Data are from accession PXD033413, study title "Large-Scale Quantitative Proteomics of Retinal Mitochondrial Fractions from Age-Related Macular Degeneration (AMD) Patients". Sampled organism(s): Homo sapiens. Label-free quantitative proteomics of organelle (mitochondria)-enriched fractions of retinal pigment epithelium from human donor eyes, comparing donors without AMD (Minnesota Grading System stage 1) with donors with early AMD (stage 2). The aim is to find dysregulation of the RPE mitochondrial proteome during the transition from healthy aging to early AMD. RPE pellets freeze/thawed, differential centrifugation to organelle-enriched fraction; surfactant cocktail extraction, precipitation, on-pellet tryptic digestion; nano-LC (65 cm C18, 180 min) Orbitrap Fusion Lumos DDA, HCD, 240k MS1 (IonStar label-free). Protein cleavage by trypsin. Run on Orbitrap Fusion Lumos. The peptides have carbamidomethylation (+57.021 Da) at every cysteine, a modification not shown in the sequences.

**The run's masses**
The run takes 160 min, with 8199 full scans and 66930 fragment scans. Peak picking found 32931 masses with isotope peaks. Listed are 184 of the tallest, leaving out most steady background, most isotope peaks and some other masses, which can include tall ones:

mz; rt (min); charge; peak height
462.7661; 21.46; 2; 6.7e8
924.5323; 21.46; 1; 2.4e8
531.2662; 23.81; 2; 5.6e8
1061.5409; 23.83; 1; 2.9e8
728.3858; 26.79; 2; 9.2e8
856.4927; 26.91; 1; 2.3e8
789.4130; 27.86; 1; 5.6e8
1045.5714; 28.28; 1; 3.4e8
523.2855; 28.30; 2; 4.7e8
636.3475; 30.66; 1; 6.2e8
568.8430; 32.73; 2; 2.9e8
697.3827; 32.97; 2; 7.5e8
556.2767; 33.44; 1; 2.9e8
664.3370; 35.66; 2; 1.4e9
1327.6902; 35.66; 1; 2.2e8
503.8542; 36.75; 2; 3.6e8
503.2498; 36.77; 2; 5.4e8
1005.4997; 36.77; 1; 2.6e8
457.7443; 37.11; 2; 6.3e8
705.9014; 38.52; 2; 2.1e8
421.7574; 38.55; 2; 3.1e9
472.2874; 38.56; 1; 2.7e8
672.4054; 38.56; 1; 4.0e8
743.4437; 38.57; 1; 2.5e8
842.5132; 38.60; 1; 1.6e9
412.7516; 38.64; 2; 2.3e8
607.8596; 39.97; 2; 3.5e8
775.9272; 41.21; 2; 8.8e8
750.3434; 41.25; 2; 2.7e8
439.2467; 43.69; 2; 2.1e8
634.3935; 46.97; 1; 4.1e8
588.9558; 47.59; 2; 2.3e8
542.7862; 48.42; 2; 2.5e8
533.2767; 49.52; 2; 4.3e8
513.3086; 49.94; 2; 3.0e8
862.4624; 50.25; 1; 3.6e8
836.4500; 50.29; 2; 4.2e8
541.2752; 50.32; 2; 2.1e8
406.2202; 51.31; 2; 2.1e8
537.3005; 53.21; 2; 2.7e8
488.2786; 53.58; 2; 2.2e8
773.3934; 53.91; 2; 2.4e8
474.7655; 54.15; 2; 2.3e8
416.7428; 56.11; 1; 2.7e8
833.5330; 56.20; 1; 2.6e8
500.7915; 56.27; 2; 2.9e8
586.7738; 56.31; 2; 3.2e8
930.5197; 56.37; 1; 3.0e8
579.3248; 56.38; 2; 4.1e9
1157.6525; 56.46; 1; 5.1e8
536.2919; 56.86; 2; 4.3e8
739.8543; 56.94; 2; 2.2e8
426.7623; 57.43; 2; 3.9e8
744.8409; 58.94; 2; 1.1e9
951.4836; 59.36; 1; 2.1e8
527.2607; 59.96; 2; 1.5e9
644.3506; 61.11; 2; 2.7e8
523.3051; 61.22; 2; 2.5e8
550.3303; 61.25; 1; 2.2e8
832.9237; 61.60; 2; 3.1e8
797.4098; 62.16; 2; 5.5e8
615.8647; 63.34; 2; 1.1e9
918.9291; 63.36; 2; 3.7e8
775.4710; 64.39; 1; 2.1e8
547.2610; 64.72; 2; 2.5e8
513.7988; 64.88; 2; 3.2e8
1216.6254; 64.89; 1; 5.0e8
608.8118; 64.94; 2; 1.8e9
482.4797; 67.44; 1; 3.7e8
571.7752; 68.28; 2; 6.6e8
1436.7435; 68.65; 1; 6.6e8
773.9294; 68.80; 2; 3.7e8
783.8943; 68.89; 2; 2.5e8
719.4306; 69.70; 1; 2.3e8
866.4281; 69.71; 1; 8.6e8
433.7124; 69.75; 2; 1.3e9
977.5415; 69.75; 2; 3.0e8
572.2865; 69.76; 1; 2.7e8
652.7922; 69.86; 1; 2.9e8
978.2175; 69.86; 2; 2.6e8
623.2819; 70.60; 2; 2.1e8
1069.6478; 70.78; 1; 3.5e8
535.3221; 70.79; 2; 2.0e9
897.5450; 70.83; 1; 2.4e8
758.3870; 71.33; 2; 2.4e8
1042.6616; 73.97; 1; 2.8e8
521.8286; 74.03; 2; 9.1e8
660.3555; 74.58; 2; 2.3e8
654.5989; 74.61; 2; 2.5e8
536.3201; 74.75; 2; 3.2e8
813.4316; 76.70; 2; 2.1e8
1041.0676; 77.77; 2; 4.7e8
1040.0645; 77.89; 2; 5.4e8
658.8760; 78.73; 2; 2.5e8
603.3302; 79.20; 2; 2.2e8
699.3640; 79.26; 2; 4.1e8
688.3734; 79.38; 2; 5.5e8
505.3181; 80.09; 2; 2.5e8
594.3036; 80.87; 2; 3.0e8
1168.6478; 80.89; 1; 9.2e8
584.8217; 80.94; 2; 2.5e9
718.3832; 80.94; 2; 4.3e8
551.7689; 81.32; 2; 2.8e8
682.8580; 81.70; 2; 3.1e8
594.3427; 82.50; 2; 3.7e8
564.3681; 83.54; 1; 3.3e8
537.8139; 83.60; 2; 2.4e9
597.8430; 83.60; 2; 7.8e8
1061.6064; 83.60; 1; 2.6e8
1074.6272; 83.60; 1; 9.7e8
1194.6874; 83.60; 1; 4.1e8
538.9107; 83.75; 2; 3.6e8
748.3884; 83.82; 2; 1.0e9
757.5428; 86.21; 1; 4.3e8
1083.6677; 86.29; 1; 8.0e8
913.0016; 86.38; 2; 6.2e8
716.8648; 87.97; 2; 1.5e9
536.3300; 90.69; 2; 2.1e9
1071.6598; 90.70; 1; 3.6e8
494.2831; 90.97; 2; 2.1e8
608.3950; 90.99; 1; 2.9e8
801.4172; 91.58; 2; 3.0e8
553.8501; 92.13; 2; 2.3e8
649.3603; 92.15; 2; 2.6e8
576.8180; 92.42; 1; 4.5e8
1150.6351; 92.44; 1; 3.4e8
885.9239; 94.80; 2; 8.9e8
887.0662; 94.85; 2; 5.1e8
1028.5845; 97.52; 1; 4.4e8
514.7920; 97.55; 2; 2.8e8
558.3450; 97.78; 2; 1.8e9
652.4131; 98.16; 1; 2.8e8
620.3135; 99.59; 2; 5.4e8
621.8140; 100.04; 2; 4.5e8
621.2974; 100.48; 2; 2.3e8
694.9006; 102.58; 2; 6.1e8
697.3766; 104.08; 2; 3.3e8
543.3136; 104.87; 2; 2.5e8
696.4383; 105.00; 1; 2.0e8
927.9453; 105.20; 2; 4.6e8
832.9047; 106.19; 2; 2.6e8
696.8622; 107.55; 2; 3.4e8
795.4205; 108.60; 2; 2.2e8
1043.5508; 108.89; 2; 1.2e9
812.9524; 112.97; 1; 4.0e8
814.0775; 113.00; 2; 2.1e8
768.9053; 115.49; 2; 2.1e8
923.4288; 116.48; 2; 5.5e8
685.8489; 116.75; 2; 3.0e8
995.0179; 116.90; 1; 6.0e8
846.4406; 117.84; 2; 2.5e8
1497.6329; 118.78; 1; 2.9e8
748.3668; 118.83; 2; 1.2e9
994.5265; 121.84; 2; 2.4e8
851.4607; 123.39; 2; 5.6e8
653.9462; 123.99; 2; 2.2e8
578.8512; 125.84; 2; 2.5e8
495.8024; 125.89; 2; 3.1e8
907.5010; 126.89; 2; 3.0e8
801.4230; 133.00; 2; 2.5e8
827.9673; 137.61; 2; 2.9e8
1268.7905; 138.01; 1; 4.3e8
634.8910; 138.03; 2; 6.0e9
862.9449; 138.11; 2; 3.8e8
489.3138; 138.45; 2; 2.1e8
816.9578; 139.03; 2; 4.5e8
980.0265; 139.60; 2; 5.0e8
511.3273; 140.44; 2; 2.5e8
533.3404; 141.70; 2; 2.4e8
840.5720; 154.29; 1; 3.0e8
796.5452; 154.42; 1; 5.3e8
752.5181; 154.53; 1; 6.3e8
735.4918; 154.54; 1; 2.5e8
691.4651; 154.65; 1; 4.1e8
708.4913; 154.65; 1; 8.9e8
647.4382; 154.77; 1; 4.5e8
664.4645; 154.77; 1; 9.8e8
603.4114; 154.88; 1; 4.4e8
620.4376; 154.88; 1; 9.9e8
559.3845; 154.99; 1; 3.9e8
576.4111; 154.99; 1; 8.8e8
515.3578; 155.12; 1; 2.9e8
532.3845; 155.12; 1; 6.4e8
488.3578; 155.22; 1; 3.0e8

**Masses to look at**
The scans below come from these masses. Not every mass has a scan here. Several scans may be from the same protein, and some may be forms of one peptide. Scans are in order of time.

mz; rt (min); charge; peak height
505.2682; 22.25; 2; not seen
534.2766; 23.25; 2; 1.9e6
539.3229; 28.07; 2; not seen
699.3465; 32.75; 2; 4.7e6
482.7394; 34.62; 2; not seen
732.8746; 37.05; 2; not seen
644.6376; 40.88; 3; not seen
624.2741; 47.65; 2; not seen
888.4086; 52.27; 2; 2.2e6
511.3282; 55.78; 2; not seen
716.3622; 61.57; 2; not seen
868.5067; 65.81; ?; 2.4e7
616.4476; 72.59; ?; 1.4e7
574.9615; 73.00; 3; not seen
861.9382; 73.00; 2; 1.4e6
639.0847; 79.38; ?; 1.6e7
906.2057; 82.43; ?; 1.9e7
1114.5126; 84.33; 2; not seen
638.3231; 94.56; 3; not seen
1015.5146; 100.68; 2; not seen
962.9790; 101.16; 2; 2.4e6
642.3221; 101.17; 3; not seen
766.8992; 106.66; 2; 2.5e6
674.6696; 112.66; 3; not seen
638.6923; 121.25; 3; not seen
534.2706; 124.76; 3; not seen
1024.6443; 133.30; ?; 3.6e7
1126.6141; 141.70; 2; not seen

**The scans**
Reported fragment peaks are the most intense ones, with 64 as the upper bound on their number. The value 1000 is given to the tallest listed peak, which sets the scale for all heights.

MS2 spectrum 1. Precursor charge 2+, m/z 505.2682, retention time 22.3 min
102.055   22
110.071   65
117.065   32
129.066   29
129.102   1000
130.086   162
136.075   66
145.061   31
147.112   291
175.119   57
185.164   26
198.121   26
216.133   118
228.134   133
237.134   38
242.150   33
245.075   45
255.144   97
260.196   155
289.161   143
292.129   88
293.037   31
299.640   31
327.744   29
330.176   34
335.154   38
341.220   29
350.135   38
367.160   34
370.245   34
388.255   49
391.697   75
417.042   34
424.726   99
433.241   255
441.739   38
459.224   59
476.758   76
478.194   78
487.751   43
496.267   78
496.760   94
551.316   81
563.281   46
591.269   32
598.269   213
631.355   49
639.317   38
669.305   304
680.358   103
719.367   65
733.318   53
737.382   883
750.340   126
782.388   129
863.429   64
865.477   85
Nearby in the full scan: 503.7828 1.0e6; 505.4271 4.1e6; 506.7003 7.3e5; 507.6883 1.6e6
Potential peptides: {"GSKGEYQIK": 0.99}
Source protein: Inward rectifier potassium channel 13 (KCNJ13, O60928)
Peak labels:
- 102.06: Imm-E
- 117.07: a2+
- 129.10: y1-H2O+
- 130.09: y1-NH3+
- 136.08: Imm-Y
- 145.06: b2+
- 147.11: y1+
- 216.13: internal-SK
- 242.15: internal-QI
- 255.14: b3-H2O+
- 260.20: y2+
- 292.13: internal-YQ
- 330.18: b4+
- 350.14: internal-GEY
- 367.16: b7-NH3++
- 370.25: y3-H2O+
- 388.26: y3+
- 424.73: y7-NH3++
- 433.24: y7++
- 459.22: b5+
- 476.76: y8++
- 478.19: internal-GEYQ
- 496.27: precursor-H2O++
- 496.76: precursor-NH3++
- 551.32: y4+
- 680.36: y5+
- 719.37: y6-H2O+
- 733.32: b7-NH3+
- 737.38: y6+
- 750.34: b7+
- 863.43: b8+
- 865.48: y7+
Probable co-eluting peptide: AGVLAGHDNR, 2+, precursor 505.26. Ions: b2+ 129.07, y1+ 175.12, b3+ 228.13, y2+ 289.16, b4+ 341.22, y5+ 598.27, y6+ 669.31, y7+ 782.39

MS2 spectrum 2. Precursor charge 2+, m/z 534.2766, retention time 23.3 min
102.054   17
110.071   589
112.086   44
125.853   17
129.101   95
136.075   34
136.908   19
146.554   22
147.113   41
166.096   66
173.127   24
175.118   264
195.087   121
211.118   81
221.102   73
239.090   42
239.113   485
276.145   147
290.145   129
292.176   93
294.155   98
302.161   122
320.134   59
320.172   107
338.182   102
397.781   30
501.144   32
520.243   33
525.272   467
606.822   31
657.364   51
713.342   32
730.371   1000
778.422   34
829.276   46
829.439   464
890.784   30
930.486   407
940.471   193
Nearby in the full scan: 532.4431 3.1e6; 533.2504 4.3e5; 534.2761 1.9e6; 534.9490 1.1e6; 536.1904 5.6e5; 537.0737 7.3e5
Potential peptides: {"HTVPITEDR": 0.99}
Source protein: Lysosomal acid phosphatase (ACP2, P11117)
Peak labels:
- 102.05: Imm-E
- 110.07: Imm-H
- 112.09: Imm-R-NH3
- 175.12: y1+
- 211.12: a2+
- 221.10: b2-H2O+
- 239.11: b2+
- 290.15: y2+
- 320.17: b3-H2O+
- 338.18: b3+
- 525.27: precursor-H2O++
- 713.34: y6-NH3+
- 730.37: y6+
- 829.44: y7+
- 930.49: y8+

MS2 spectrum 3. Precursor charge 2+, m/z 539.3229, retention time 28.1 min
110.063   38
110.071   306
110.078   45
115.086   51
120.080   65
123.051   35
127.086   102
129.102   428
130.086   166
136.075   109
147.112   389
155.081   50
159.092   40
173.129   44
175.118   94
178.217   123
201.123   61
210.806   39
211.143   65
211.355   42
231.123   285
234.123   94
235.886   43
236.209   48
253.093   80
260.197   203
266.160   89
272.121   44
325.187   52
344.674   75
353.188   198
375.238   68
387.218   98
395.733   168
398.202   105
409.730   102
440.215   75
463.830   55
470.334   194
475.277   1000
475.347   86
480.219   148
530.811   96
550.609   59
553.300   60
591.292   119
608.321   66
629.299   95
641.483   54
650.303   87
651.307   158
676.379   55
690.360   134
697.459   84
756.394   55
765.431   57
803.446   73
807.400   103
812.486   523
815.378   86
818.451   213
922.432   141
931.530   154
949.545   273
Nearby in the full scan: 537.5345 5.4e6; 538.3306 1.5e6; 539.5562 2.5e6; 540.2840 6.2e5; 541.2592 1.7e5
Potential peptides: {"KHDLNPLIK": 0.99}
Source protein: Cation-independent mannose-6-phosphate receptor (IGF2R, P11717)
Peak labels:
- 110.07: Imm-H
- 129.10: y1-H2O+
- 130.09: y1-NH3+
- 147.11: y1+
- 211.14: internal-PL
- 253.09: internal-HD
- 260.20: y2+
- 266.16: b2+
- 325.19: internal-LNP
- 344.67: b6-NH3++
- 353.19: b6++
- 409.73: b7++
- 440.22: internal-DLNP
- 470.33: y4+
- 475.28: y8++
- 480.22: internal-HDLN
- 530.81: precursor-NH3++
- 591.29: b5-NH3+
- 608.32: b5+
- 697.46: y6+
- 812.49: y7+
- 818.45: b7+
- 931.53: b8+
- 949.55: y8+

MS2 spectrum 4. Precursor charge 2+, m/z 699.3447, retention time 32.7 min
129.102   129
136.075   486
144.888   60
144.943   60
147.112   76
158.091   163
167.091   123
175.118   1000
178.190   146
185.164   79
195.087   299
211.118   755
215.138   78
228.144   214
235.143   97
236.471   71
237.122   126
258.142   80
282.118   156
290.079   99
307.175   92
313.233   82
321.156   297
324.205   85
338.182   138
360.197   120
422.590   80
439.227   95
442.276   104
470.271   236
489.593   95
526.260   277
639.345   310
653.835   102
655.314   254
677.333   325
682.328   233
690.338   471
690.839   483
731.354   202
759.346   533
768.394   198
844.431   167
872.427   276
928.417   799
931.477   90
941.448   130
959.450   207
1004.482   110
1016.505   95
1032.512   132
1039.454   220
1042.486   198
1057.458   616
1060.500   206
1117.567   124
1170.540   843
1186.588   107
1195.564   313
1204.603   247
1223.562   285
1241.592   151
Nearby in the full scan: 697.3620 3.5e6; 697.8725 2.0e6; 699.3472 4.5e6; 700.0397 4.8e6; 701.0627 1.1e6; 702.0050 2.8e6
Potential peptides: {"ARLECEISTYR": 0.99}
Peak labels:
- 136.08: Imm-Y
- 158.09: y1-NH3+
- 175.12: y1+
- 211.12: b2-NH3+
- 228.14: b2+
- 290.08: internal-EC
- 313.23: a3+
- 321.16: y2-NH3+
- 324.21: b3-NH3+
- 338.18: y2+
- 439.23: y3+
- 442.28: a4+
- 470.27: b4+
- 526.26: y4+
- 639.35: y5+
- 655.31: y10-NH3++
- 690.34: precursor-H2O++
- 690.84: precursor-NH3++
- 759.35: b6+
- 768.39: y6+
- 844.43: a7+
- 872.43: b7+
- 928.42: y7+
- 941.45: b8-H2O+
- 959.45: b8+
- 1032.51: a9+
- 1039.45: y8-H2O+
- 1042.49: b9-H2O+
- 1057.46: y8+
- 1060.50: b9+
- 1170.54: y9+
- 1223.56: b10+
Probable co-eluting peptide: GHSLSDGLEEVQK, 2+, precursor 699.85. Ions: y1+ 147.11, b2+ 195.09, b3+ 282.12, y9+ 1004.48, y10+ 1117.57, y11+ 1204.60

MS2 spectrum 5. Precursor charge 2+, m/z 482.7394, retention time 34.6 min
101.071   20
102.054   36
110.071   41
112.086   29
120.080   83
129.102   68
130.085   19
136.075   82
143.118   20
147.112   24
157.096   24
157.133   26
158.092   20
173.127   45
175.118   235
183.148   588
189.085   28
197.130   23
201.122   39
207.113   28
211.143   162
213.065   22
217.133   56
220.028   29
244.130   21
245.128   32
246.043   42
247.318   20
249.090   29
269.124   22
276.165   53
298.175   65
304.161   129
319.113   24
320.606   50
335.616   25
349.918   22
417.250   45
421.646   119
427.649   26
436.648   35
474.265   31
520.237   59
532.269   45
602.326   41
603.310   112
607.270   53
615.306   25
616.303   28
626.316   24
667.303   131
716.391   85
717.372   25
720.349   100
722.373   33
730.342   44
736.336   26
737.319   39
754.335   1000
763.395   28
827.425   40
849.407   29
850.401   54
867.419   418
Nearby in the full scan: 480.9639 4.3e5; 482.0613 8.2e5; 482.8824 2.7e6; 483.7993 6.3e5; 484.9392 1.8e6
Potential peptides: {"PLSFSEER": 0.99}
Source protein: Catenin alpha-1 (CTNNA1, P35221)
Peak labels:
- 102.05: Imm-E
- 112.09: Imm-R-NH3
- 120.08: Imm-F
- 158.09: y1-NH3+
- 173.13: internal-LS-CO
- 175.12: y1+
- 183.15: a2+
- 201.12: internal-LS
- 211.14: b2+
- 298.18: b3+
- 304.16: y2+
- 520.24: y4+
- 667.30: y5+
- 754.34: y6+
- 849.41: y7-H2O+
- 867.42: y7+

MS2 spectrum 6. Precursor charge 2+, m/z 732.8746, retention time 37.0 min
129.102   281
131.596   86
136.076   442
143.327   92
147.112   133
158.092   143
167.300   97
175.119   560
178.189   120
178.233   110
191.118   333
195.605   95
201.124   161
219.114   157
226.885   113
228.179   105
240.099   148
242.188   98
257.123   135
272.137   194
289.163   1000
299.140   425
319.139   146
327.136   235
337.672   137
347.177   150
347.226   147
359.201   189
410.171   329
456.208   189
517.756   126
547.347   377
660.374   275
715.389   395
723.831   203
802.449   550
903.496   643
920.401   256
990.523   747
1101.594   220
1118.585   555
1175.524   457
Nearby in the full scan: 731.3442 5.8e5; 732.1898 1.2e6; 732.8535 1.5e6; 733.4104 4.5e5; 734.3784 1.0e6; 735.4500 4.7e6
Potential peptides: {"AFQQSTAASLTSPR": 0.99}
Source protein: Tectonic-3 (TCTN3, Q6NUS6)
Peak labels:
- 158.09: y1-NH3+
- 175.12: y1+
- 191.12: a2+
- 219.11: b2+
- 347.18: b3+
- 359.20: y3+
- 660.37: y6+
- 802.45: y8+
- 903.50: y9+
- 990.52: y10+
- 1118.59: y11+

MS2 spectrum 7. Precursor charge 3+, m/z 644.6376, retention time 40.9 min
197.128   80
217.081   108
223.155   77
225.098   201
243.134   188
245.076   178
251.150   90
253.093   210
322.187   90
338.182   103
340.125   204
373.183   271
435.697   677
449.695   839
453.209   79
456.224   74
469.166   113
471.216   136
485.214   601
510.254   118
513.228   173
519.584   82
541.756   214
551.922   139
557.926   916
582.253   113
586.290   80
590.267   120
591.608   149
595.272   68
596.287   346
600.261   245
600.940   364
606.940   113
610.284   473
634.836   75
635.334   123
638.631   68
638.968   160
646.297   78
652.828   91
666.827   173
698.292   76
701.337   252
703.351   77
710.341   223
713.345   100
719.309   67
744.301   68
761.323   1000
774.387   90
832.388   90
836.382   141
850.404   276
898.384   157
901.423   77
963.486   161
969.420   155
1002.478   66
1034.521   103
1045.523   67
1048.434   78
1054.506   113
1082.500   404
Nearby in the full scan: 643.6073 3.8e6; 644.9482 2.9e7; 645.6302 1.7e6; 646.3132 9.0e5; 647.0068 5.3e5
Potential peptides: {"RTDLCDHALHISHDEL": 0.99}
Source protein: Protein canopy homolog 2 (CNPY2, Q9Y2B0)
Peak labels:
- 217.08: internal-TD
- 223.16: internal-LH-CO
- 225.10: internal-SH
- 243.13: y2-H2O+
- 245.08: internal-DE
- 251.15: internal-LH
- 253.09: internal-DH
- 322.19: internal-HAL
- 338.18: internal-HIS
- 340.13: internal-SHD
- 373.18: b3+
- 449.70: b7++
- 453.21: internal-ISHD
- 469.17: internal-SHDE
- 485.21: b8++
- 513.23: y4+
- 541.76: b9++
- 582.25: y5-H2O+
- 586.29: y10++
- 600.26: y5+
- 610.28: b10++
- 638.63: precursor-H2O+++
- 638.97: precursor-NH3+++
- 646.30: b5+
- 666.83: b11++
- 701.34: b12-H2O++
- 710.34: b12++
- 713.35: y6+
- 744.30: b6-NH3+
- 761.32: b6+
- 832.39: y7-H2O+
- 836.38: b14++
- 850.40: y7+
- 898.38: b7+
- 963.49: y8+
- 969.42: b8+
- 1034.52: y9+
- 1054.51: a9+
- 1082.50: b9+

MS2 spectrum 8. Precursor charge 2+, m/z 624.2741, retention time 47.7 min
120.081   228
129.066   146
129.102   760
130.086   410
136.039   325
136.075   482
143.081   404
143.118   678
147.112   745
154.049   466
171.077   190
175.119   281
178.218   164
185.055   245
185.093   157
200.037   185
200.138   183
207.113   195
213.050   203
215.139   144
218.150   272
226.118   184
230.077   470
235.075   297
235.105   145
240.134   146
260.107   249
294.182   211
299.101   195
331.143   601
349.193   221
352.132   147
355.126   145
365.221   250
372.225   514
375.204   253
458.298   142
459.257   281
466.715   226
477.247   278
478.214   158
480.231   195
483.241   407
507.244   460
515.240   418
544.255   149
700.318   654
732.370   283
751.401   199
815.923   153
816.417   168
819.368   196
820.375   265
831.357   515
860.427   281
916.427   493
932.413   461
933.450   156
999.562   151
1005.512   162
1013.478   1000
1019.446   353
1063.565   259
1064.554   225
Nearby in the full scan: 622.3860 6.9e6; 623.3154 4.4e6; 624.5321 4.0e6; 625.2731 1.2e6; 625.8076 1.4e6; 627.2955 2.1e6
Potential peptides: {"SM[Oxidation]PPSFGYSMK": 0.90}
Source protein: Integrin alpha-V (ITGAV, P06756)
Peak labels:
- 120.08: Imm-F
- 129.10: y1-H2O+
- 130.09: y1-NH3+
- 136.08: Imm-Y
- 147.11: y1+
- 171.08: b2-CH4SO+
- 235.08: b2+
- 507.24: y9++
- 819.37: y7+
- 916.43: y8+
- 1013.48: y9+
Probable co-eluting peptide: DNSTMGYMMAK, 2+, precursor 624.76. Ions: y2+ 218.15, b2+ 230.08, y3+ 349.19, y4+ 480.23, y6+ 700.32, y7+ 831.36

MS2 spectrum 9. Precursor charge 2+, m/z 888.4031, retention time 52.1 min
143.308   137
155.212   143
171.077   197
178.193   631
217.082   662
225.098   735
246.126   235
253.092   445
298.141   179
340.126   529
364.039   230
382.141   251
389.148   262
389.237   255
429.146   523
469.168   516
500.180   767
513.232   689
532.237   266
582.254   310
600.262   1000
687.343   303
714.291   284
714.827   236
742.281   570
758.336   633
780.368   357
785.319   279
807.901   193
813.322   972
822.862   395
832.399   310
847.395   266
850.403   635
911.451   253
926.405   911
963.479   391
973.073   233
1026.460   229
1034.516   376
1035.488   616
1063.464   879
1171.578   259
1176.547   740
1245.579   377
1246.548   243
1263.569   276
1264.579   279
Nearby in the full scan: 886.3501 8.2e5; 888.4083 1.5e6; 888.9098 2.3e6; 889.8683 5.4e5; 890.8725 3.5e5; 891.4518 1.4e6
Compared with scan 7, the neutral mass is about 156.10 Da lighter. Shared peaks include scan 7's y4+, y5+, y7+, y8+ and y9+. Shifted by that mass, divided by the ion's charge: scan 7's b3+ to 217.08 (b2+ here), b7+ to 742.28 (b6+ here), b8+ to 813.32 (b7+ here), b9+ to 926.41 (b8+ here), b10++ to 532.24 (b9++ here).
Potential peptides: {"TDLCDHALHISHDEL": 0.99}
Source protein: Protein canopy homolog 2 (CNPY2, Q9Y2B0)
Peak labels:
- 217.08: b2+
- 225.10: internal-SH
- 253.09: internal-DH
- 340.13: internal-SHD
- 389.15: internal-DLC
- 469.17: internal-SHDE
- 513.23: y4+
- 532.24: b9++
- 582.25: y5-H2O+
- 600.26: y5+
- 714.29: a6+
- 714.83: y12-H2O++
- 742.28: b6+
- 758.34: b13++
- 780.37: y13++
- 813.32: b7+
- 822.86: b14++
- 832.40: y7-H2O+
- 850.40: y7+
- 926.41: b8+
- 963.48: y8+
- 1034.52: y9+
- 1063.46: b9+
- 1171.58: y10+
- 1176.55: b10+
- 1245.58: b11-H2O+
- 1263.57: b11+
- 1264.58: b11+ iso1

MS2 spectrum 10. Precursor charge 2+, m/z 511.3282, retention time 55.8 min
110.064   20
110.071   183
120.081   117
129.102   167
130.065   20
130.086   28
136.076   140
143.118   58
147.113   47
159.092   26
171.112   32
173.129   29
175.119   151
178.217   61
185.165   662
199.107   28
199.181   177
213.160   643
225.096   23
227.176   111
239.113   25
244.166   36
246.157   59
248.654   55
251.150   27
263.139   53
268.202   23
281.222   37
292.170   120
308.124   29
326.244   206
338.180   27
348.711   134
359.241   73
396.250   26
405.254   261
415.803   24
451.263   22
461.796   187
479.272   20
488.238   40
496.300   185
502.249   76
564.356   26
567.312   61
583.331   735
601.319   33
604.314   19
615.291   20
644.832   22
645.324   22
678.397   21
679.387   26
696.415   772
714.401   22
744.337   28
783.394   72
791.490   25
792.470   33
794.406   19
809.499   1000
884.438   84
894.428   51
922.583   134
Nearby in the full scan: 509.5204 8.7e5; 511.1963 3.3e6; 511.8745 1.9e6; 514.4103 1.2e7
Potential peptides: {"VLLLSHLAR": 0.99}
Source protein: Translocation protein SEC63 homolog (SEC63, Q9UGP8)
Peak labels:
- 110.07: Imm-H
- 175.12: y1+
- 185.17: a2+
- 199.18: internal-LL-CO
- 213.16: b2+
- 225.10: internal-SH
- 227.18: internal-LL
- 246.16: y2+
- 248.65: y4++
- 251.15: internal-HL
- 292.17: y5++
- 326.24: b3+
- 338.18: internal-LSH
- 348.71: y6++
- 359.24: y3+
- 396.25: y7-H2O++
- 405.25: y7++
- 451.26: internal-LLSH
- 461.80: y8++
- 479.27: y4-NH3+
- 496.30: y4+
- 583.33: y5+
- 679.39: y6-NH3+
- 696.42: y6+
- 791.49: y7-H2O+
- 792.47: y7-NH3+
- 809.50: y7+
- 922.58: y8+

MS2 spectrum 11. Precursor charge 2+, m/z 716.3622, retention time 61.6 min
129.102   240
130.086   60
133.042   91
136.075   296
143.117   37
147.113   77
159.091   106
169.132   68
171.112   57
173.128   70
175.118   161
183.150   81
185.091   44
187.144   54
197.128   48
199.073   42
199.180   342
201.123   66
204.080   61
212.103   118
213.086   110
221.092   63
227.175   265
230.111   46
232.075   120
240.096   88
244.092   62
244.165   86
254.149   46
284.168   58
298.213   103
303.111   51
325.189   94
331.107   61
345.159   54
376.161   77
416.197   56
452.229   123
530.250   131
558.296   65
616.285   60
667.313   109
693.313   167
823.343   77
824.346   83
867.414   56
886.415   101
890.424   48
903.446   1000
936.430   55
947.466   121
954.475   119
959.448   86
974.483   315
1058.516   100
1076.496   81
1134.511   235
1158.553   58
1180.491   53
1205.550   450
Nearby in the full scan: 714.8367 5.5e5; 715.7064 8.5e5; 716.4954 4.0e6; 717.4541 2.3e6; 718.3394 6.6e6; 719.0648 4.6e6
Potential peptides: {"ILACAPLYHW[Dioxidation]R": 0.90}
Source protein: Integrin alpha-V (ITGAV, P06756)
Peak labels:
- 133.04: Imm-C(cam)
- 136.08: Imm-Y
- 159.09: Imm-W
- 175.12: y1+
- 199.18: a2+
- 204.08: internal-AC-CO
- 227.18: b2+
- 232.08: internal-AC
- 298.21: b3+
- 303.11: internal-ACA
- 345.16: internal-LAC
- 376.16: y2-NH3+
- 416.20: internal-LACA
- 452.23: y6++
- 530.25: y3+
- 693.31: y4+
- 886.42: y6-NH3+
- 903.45: y6+
- 974.48: y7+
- 1134.51: y8+
- 1205.55: y9+

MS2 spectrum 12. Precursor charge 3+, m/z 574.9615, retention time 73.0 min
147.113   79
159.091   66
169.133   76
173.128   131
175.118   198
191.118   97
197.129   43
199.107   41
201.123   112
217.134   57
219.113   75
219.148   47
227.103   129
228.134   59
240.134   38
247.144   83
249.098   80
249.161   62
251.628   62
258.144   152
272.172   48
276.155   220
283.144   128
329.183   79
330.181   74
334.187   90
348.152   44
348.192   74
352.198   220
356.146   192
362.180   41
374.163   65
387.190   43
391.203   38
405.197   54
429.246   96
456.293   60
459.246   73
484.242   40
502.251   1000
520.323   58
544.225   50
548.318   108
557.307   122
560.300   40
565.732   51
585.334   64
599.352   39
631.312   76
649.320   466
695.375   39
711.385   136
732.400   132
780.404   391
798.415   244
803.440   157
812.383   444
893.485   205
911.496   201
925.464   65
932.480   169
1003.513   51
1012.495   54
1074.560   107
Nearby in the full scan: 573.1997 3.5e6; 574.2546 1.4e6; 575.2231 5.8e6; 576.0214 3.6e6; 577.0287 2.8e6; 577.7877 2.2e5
Potential peptides: {"ITHPVYSLYFPEEK": 0.99}
Source protein: Translocation protein SEC63 homolog (SEC63, Q9UGP8)
Peak labels:
- 147.11: y1+
- 173.13: internal-SL-CO
- 197.13: b2-H2O+
- 199.11: internal-PE-CO
- 201.12: internal-SL
- 227.10: internal-PE
- 251.63: y4++
- 258.14: y2-H2O+
- 276.16: y2+
- 334.19: b3-H2O+
- 352.20: b3+
- 356.15: internal-PEE
- 387.19: y3-H2O+
- 405.20: y3+
- 484.24: y4-H2O+
- 502.25: y4+
- 520.32: a5+
- 548.32: b5+
- 631.31: y5-H2O+
- 649.32: y5+
- 711.39: b6+
- 780.40: b7-H2O+
- 798.42: b7+
- 812.38: y6+
- 893.49: b8-H2O+
- 911.50: b8+
- 925.46: y7+
- 1012.50: y8+
- 1074.56: b9+

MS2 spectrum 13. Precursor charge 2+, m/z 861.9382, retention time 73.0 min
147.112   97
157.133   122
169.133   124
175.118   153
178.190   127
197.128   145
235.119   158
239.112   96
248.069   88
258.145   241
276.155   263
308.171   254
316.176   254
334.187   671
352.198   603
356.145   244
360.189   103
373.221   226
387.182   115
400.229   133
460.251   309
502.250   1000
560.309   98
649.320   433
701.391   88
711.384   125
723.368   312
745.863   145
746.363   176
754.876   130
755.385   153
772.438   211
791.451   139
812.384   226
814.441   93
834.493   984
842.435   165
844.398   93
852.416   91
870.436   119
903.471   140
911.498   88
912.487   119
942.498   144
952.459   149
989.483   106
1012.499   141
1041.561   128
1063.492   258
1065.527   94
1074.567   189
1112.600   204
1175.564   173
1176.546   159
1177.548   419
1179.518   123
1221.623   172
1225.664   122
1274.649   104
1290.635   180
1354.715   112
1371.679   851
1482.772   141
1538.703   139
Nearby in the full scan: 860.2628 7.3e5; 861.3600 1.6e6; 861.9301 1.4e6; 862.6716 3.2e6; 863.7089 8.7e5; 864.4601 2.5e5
The same neutral mass as scan 12, in a different charge state and at about the same time. The peaks in common include scan 12's b8+, b9+, y1+, y2+, y4+, y5+, y6+ and y8+.
Potential peptides: {"ITHPVYSLYFPEEK": 0.99}
Source protein: Translocation protein SEC63 homolog (SEC63, Q9UGP8)
Peak labels:
- 147.11: y1+
- 197.13: b2-H2O+
- 235.12: internal-HP
- 239.11: internal-TH
- 258.15: y2-H2O+
- 276.16: y2+
- 334.19: b3-H2O+
- 352.20: b3+
- 356.15: internal-PEE
- 360.19: internal-PVY
- 502.25: y4+
- 560.31: internal-PVYSL
- 649.32: y5+
- 711.38: b6+
- 723.37: internal-PVYSLY
- 745.86: y12-H2O++
- 746.36: y12-NH3++
- 754.88: y12++
- 812.38: y6+
- 911.50: b8+
- 1012.50: y8+
- 1074.57: b9+
- 1175.56: y9+
- 1221.62: b10+
- 1371.68: y11+

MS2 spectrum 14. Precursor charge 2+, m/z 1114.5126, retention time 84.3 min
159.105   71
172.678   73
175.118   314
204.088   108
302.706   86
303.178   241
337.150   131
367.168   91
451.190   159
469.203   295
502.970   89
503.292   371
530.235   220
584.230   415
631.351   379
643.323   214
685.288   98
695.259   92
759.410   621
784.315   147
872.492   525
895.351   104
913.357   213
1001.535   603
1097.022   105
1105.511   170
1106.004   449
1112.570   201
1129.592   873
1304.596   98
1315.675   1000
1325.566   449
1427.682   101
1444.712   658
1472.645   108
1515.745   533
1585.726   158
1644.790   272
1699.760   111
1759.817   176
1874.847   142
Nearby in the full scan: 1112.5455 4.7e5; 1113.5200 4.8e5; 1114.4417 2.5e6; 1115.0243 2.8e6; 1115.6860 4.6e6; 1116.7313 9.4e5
Potential peptides: {"[Gln->pyro-Glu]-QNKDDEAEWQELQQSIQR": 0.99}
Source protein: Translocation protein SEC63 homolog (SEC63, Q9UGP8)
Peak labels:
- 175.12: y1+
- 303.18: y2+
- 337.15: b3-NH3+
- 451.19: b4-H2O+
- 469.20: b4+
- 503.29: y4+
- 584.23: b5+
- 631.35: y5+
- 695.26: b6-H2O+
- 759.41: y6+
- 784.32: b7+
- 872.49: y7+
- 913.36: b8+
- 1001.54: y8+
- 1105.51: precursor-H2O++
- 1106.00: precursor-NH3++
- 1112.57: y9-NH3+
- 1129.59: y9+
- 1315.68: y10+
- 1427.68: y11-NH3+
- 1444.71: y11+
- 1515.75: y12+
- 1644.79: y13+
- 1759.82: y14+
- 1874.85: y15+

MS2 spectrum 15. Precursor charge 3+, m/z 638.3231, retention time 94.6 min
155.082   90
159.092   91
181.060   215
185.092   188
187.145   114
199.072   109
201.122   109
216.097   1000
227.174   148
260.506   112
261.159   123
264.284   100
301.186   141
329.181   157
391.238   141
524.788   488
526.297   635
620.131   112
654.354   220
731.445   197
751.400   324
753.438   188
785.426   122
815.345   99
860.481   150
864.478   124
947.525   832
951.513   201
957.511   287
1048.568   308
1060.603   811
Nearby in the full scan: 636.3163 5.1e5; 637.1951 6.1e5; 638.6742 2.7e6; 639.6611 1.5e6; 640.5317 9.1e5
Potential peptides: {"ITTWYQYGFVQPQGPK": 0.90}
Source protein: Protein O-linked-mannose beta-1,4-N-acetylglucosaminyltransferase 2 (POMGNT2, Q8NAT1)
Peak labels:
- 159.09: Imm-W
- 187.15: a2+
- 301.19: y3+
- 526.30: y5+
- 654.35: y6+
- 957.51: y9+
Probable co-eluting peptide: LDPSIFESLQK, 2+, precursor 638.84. Ions: y6+ 751.40, y7+ 864.48, y8+ 951.51, y9+ 1048.57

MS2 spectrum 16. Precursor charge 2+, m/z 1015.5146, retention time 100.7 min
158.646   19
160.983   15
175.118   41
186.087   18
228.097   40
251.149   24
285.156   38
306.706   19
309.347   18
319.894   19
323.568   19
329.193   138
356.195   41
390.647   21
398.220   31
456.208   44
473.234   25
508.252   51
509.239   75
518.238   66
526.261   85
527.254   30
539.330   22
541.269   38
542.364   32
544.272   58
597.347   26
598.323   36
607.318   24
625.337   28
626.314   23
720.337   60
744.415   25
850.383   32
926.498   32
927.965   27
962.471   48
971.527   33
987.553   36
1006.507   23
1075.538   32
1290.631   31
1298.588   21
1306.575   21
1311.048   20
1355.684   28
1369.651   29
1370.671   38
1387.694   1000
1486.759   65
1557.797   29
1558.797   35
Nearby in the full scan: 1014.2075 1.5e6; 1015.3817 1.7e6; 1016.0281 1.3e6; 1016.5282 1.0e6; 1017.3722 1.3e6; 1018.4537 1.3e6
Potential peptides: {"STGLNAVPSQILEGQW[Dioxidation]AAR": 0.35}
Source protein: Integrin alpha-V (ITGAV, P06756), if the peptide is right
Peak labels:
- 175.12: y1+
- 186.09: internal-NA
- 228.10: b3-H2O+
- 285.16: internal-GLN
- 356.20: internal-GLNA
- 456.21: b5-NH3+
- 473.23: b5+
- 518.24: y4-NH3+
- 526.26: b6-H2O+
- 544.27: b6+
- 625.34: b7-H2O+
- 626.31: b7-NH3+
- 720.34: y6+
- 962.47: y8+
- 1006.51: precursor-H2O++
- 1075.54: y9+
- 1290.63: y11+
- 1370.67: y12-NH3+
- 1387.69: y12+
- 1486.76: y13+
- 1557.80: y14+
- 1558.80: y14+ iso1

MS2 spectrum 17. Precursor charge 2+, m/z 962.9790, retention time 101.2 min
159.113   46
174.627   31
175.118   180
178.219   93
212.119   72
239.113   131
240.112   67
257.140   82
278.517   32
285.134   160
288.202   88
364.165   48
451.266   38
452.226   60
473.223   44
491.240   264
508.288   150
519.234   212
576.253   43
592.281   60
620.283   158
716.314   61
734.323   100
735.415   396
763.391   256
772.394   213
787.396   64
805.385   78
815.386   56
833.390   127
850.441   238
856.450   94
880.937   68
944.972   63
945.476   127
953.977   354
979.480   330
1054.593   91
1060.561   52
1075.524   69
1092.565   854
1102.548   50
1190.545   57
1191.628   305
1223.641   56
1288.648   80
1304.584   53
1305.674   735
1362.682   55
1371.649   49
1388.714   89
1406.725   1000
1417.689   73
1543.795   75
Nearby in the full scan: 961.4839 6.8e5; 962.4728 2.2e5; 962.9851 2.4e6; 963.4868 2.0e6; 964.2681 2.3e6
Potential peptides: {"FSFHTNVLEDNIGYLR": 0.99}
Source protein: Retinol-binding protein 3 (RBP3, P10745)
Peak labels:
- 175.12: y1+
- 239.11: internal-HT
- 257.14: internal-FH-CO
- 285.13: internal-FH
- 288.20: y2+
- 364.17: b3-H2O+
- 451.27: y3+
- 452.23: internal-HTNV
- 491.24: a4+
- 508.29: y4+
- 519.23: b4+
- 620.28: b5+
- 716.31: b6-H2O+
- 734.32: b6+
- 735.42: y6+
- 763.39: y13-H2O++
- 772.39: y13++
- 815.39: b7-H2O+
- 833.39: b7+
- 850.44: y7+
- 880.94: y15-NH3++
- 953.98: precursor-H2O++
- 979.48: y8+
- 1075.52: b9+
- 1092.57: y9+
- 1190.55: b10+
- 1191.63: y10+
- 1288.65: y11-NH3+
- 1304.58: b11+
- 1305.67: y11+
- 1388.71: y12-H2O+
- 1406.73: y12+
- 1417.69: b12+
- 1543.80: y13+

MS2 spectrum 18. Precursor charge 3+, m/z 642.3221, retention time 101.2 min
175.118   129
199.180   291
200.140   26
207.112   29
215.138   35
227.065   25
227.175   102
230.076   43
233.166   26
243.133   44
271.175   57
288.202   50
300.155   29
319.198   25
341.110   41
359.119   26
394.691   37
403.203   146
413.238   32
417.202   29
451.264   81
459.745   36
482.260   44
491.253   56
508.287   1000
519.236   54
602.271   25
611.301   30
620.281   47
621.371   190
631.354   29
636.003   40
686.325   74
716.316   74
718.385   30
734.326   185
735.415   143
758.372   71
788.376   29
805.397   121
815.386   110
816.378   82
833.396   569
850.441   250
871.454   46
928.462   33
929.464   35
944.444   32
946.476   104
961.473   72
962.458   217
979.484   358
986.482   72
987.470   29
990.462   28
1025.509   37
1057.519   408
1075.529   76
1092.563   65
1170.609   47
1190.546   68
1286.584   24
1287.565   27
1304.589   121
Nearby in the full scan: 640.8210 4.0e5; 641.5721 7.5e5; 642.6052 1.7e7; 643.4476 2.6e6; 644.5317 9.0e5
The same neutral mass as scan 17, at another charge and at about the same time. The peaks in common include scan 17's y1+, y2+, y3+, y4+, y6+, y7+, y8+ and y9+.
Potential peptides: {"FSFHTNVLEDNIGYLR": 0.99}
Source protein: Retinol-binding protein 3 (RBP3, P10745)
Peak labels:
- 175.12: y1+
- 207.11: a2+
- 215.14: internal-LE-CO
- 230.08: internal-DN
- 243.13: internal-LE
- 271.18: y2-NH3+
- 288.20: y2+
- 341.11: internal-EDN-H2O
- 359.12: internal-EDN
- 417.20: b7++
- 451.26: y3+
- 508.29: y4+
- 519.24: b4+
- 602.27: b5-H2O+
- 620.28: b5+
- 621.37: y5+
- 716.32: b6-H2O+
- 718.39: y6-NH3+
- 734.33: b6+
- 735.42: y6+
- 805.40: a7+
- 815.39: b7-H2O+
- 833.40: b7+
- 850.44: y7+
- 928.46: b8-H2O+
- 929.46: b8-H2O+ iso1
- 946.48: b8+
- 961.47: y8-H2O+
- 962.46: y8-NH3+
- 979.48: y8+
- 1075.53: b9+
- 1092.56: y9+
- 1190.55: b10+
- 1286.58: b11-H2O+
- 1287.57: b11-NH3+
- 1304.59: b11+
Probable co-eluting peptide: IIADIFEYTAK, 2+, precursor 642.35. Ions: b2+ 227.18, y3+ 319.20, b4+ 413.24, y4+ 482.26, y5+ 611.30, y6+ 758.37, y7+ 871.45, y8+ 986.48, y9+ 1057.52, y10+ 1170.61

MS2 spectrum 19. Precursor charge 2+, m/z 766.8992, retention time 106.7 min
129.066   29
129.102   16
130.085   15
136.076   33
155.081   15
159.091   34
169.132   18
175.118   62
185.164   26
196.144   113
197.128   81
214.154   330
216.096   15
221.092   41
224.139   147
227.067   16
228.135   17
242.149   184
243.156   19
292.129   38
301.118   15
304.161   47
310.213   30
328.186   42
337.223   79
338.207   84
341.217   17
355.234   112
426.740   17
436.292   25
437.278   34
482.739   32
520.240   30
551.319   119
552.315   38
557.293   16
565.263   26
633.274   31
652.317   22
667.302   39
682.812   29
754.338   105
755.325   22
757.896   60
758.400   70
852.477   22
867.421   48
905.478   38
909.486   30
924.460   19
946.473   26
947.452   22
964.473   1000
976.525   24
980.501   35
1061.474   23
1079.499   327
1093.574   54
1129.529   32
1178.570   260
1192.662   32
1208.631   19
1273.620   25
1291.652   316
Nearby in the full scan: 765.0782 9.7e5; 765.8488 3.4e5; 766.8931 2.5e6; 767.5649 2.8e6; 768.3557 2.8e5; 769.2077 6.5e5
Against scan 5, the neutral mass is about 568.32 Da heavier. Recurring here: that scan's y1+, y2+, y4+, y5+, y6+ and y7+.
Potential peptides: {"QIIVDPLSFSEER": 0.99}
Source protein: Catenin alpha-1 (CTNNA1, P35221)
Peak labels:
- 175.12: y1+
- 214.15: a2+
- 224.14: b2-H2O+
- 242.15: b2+
- 304.16: y2+
- 328.19: internal-IVD
- 337.22: b3-H2O+
- 338.21: b3-NH3+
- 355.23: b3+
- 436.29: b4-H2O+
- 437.28: b4-NH3+
- 482.74: y8++
- 520.24: y4+
- 551.32: b5-H2O+
- 667.30: y5+
- 754.34: y6+
- 757.90: precursor-H2O++
- 758.40: precursor-H2O++ iso1
- 867.42: y7+
- 946.47: y8-H2O+
- 947.45: y8-NH3+
- 964.47: y8+
- 1079.50: y9+
- 1178.57: y10+
- 1291.65: y11+

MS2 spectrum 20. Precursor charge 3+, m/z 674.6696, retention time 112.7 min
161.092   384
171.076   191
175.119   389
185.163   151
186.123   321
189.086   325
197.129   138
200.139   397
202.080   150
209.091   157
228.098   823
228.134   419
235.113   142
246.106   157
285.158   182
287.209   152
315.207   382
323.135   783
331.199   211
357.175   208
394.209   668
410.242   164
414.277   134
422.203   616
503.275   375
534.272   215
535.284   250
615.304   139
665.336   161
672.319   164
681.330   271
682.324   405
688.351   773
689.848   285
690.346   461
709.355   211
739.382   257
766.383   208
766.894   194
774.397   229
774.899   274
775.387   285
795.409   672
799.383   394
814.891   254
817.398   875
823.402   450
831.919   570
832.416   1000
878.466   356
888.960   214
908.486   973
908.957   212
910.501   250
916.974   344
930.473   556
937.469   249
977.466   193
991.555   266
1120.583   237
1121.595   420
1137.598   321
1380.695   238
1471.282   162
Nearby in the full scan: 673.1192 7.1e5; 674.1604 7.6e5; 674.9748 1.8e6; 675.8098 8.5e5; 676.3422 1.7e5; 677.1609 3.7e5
Potential peptides: no confident match

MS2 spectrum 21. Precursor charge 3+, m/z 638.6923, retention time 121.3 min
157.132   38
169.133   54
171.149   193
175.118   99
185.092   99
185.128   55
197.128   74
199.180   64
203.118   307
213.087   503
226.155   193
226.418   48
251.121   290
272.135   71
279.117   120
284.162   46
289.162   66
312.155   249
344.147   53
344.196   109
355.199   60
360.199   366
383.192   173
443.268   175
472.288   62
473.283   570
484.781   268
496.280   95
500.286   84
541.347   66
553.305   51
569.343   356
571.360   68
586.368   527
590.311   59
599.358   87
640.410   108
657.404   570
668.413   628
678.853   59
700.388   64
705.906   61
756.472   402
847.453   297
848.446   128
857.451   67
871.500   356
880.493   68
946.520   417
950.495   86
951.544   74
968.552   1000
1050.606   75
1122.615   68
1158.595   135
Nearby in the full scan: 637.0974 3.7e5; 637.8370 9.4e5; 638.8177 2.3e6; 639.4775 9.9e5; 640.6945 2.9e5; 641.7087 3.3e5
Potential peptides: {"FMPKPVFVPDVALIANR": 0.99}
Source protein: Protein O-linked-mannose beta-1,4-N-acetylglucosaminyltransferase 2 (POMGNT2, Q8NAT1)
Peak labels:
- 157.13: internal-AL-CO
- 169.13: internal-PV-CO
- 175.12: y1+
- 185.09: internal-PD-CO
- 185.13: internal-AL
- 197.13: internal-PV
- 213.09: internal-PD
- 226.16: internal-PK
- 251.12: a2+
- 272.14: y2-NH3+
- 279.12: b2+
- 289.16: y2+
- 312.16: internal-VPD
- 344.20: internal-PVF
- 360.20: y3+
- 383.19: internal-PDVA
- 443.27: internal-PVFV
- 472.29: internal-KPVF
- 473.28: y4+
- 484.78: y9++
- 496.28: internal-PDVAL
- 569.34: y5-NH3+
- 586.37: y5+
- 657.40: y6+
- 668.41: internal-PKPVFV
- 700.39: b6+
- 705.91: y13++
- 756.47: y7+
- 847.45: b7+
- 871.50: y8+
- 946.52: b8+
- 968.55: y9+
- 1158.60: b10+

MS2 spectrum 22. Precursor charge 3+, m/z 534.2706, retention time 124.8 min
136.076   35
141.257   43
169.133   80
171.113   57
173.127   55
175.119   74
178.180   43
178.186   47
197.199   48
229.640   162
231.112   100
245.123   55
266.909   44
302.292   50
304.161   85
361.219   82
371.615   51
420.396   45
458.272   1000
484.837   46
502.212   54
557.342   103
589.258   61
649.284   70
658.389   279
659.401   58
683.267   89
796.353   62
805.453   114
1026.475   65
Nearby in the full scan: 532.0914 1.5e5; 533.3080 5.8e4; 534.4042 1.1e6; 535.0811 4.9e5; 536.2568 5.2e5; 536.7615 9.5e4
Potential peptides: {"IGESDFFFTVPVSR": 0.99}
Source protein: Retinol-binding protein 3 (RBP3, P10745)
Peak labels:
- 171.11: b2+
- 175.12: y1+
- 229.64: y4++
- 245.12: y2-NH3+
- 361.22: y3+
- 458.27: y4+
- 502.21: b5+
- 557.34: y5+
- 649.28: b6+
- 658.39: y6+
- 796.35: b7+
- 805.45: y7+

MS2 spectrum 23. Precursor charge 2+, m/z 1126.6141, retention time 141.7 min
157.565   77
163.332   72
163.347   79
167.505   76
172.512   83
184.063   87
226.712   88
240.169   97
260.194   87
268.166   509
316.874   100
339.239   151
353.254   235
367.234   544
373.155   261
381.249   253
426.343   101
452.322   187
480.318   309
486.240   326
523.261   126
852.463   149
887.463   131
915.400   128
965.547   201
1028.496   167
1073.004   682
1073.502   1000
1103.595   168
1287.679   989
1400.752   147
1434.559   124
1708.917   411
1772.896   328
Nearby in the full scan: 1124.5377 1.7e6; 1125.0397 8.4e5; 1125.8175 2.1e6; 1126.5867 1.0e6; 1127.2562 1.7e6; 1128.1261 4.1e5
Potential peptides: {"IPGIVPM[Oxidation]QIPSPEVFEELIK": 0.90}
Source protein: Retinol-binding protein 3 (RBP3, P10745)
Peak labels:
- 240.17: a3+
- 260.19: y2+
- 268.17: b3+
- 353.25: a4+
- 367.23: internal-PGIV
- 373.16: internal-PM[Oxidation]Q
- 381.25: b4+
- 452.32: a5+
- 480.32: b5+
- 486.24: internal-PM[Oxidation]QI
- 852.46: b8+
- 965.55: b9+
- 1103.60: y9+
- 1287.68: y11+
- 1400.75: y12+
- 1708.92: y15-CH4SO+
- 1772.90: y15+

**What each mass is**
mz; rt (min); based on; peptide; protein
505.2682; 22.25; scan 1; GSKGEYQIK; KCNJ13
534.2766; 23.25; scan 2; HTVPITEDR; ACP2
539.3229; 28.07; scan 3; KHDLNPLIK; IGF2R
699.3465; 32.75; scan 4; ARLECEISTYR; -
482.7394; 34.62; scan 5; PLSFSEER; CTNNA1
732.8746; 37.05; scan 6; AFQQSTAASLTSPR; TCTN3
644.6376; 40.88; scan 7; RTDLCDHALHISHDEL; CNPY2
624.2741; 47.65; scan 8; SM[Oxidation]PPSFGYSMK; ITGAV
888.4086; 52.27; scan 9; TDLCDHALHISHDEL; CNPY2
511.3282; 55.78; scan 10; VLLLSHLAR; SEC63
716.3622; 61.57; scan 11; ILACAPLYHW[Dioxidation]R; ITGAV
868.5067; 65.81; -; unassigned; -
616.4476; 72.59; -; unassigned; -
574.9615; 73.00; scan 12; ITHPVYSLYFPEEK; SEC63
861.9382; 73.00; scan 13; ITHPVYSLYFPEEK; SEC63
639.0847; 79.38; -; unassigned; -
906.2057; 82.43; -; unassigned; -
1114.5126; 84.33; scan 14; [Gln->pyro-Glu]-QNKDDEAEWQELQQSIQR; SEC63
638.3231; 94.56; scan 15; ITTWYQYGFVQPQGPK; POMGNT2
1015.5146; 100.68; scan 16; STGLNAVPSQILEGQW[Dioxidation]AAR (only a guess); ITGAV, if the peptide is right
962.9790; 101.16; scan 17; FSFHTNVLEDNIGYLR; RBP3
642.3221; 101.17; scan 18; FSFHTNVLEDNIGYLR; RBP3
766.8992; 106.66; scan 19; QIIVDPLSFSEER; CTNNA1
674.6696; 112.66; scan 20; unassigned; -
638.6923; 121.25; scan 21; FMPKPVFVPDVALIANR; POMGNT2
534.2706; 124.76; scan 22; IGESDFFFTVPVSR; RBP3
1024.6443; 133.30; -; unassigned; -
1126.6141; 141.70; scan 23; IPGIVPM[Oxidation]QIPSPEVFEELIK; RBP3

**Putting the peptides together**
- Scans 5 and 19: 2 peptides of Catenin alpha-1 (CTNNA1, P35221). These scans cover residues 288-300 of its 906 residues.
- Scans 7 and 9: 2 peptides of Protein canopy homolog 2 (CNPY2, Q9Y2B0). These scans cover residues 167-182 of its 182 residues.
- Scans 8 and 11: 2 peptides of Integrin alpha-V (ITGAV, P06756). These scans cover residues 135-145 and 429-439 of its 1048 residues. Scan 16 may belong here too.
- Scans 10, 12, 13 and 14: 3 peptides of Translocation protein SEC63 homolog (SEC63, Q9UGP8). These scans cover residues 303-311, 605-622 and 634-647 of its 760 residues.
- Scans 15 and 21: 2 peptides of Protein O-linked-mannose beta-1,4-N-acetylglucosaminyltransferase 2 (POMGNT2, Q8NAT1). These scans cover residues 142-158 and 239-254 of its 580 residues.
- Scans 17, 18, 22 and 23: 3 peptides of Retinol-binding protein 3 (RBP3, P10745). These scans cover residues 271-284 and 1011-1046 of its 1247 residues.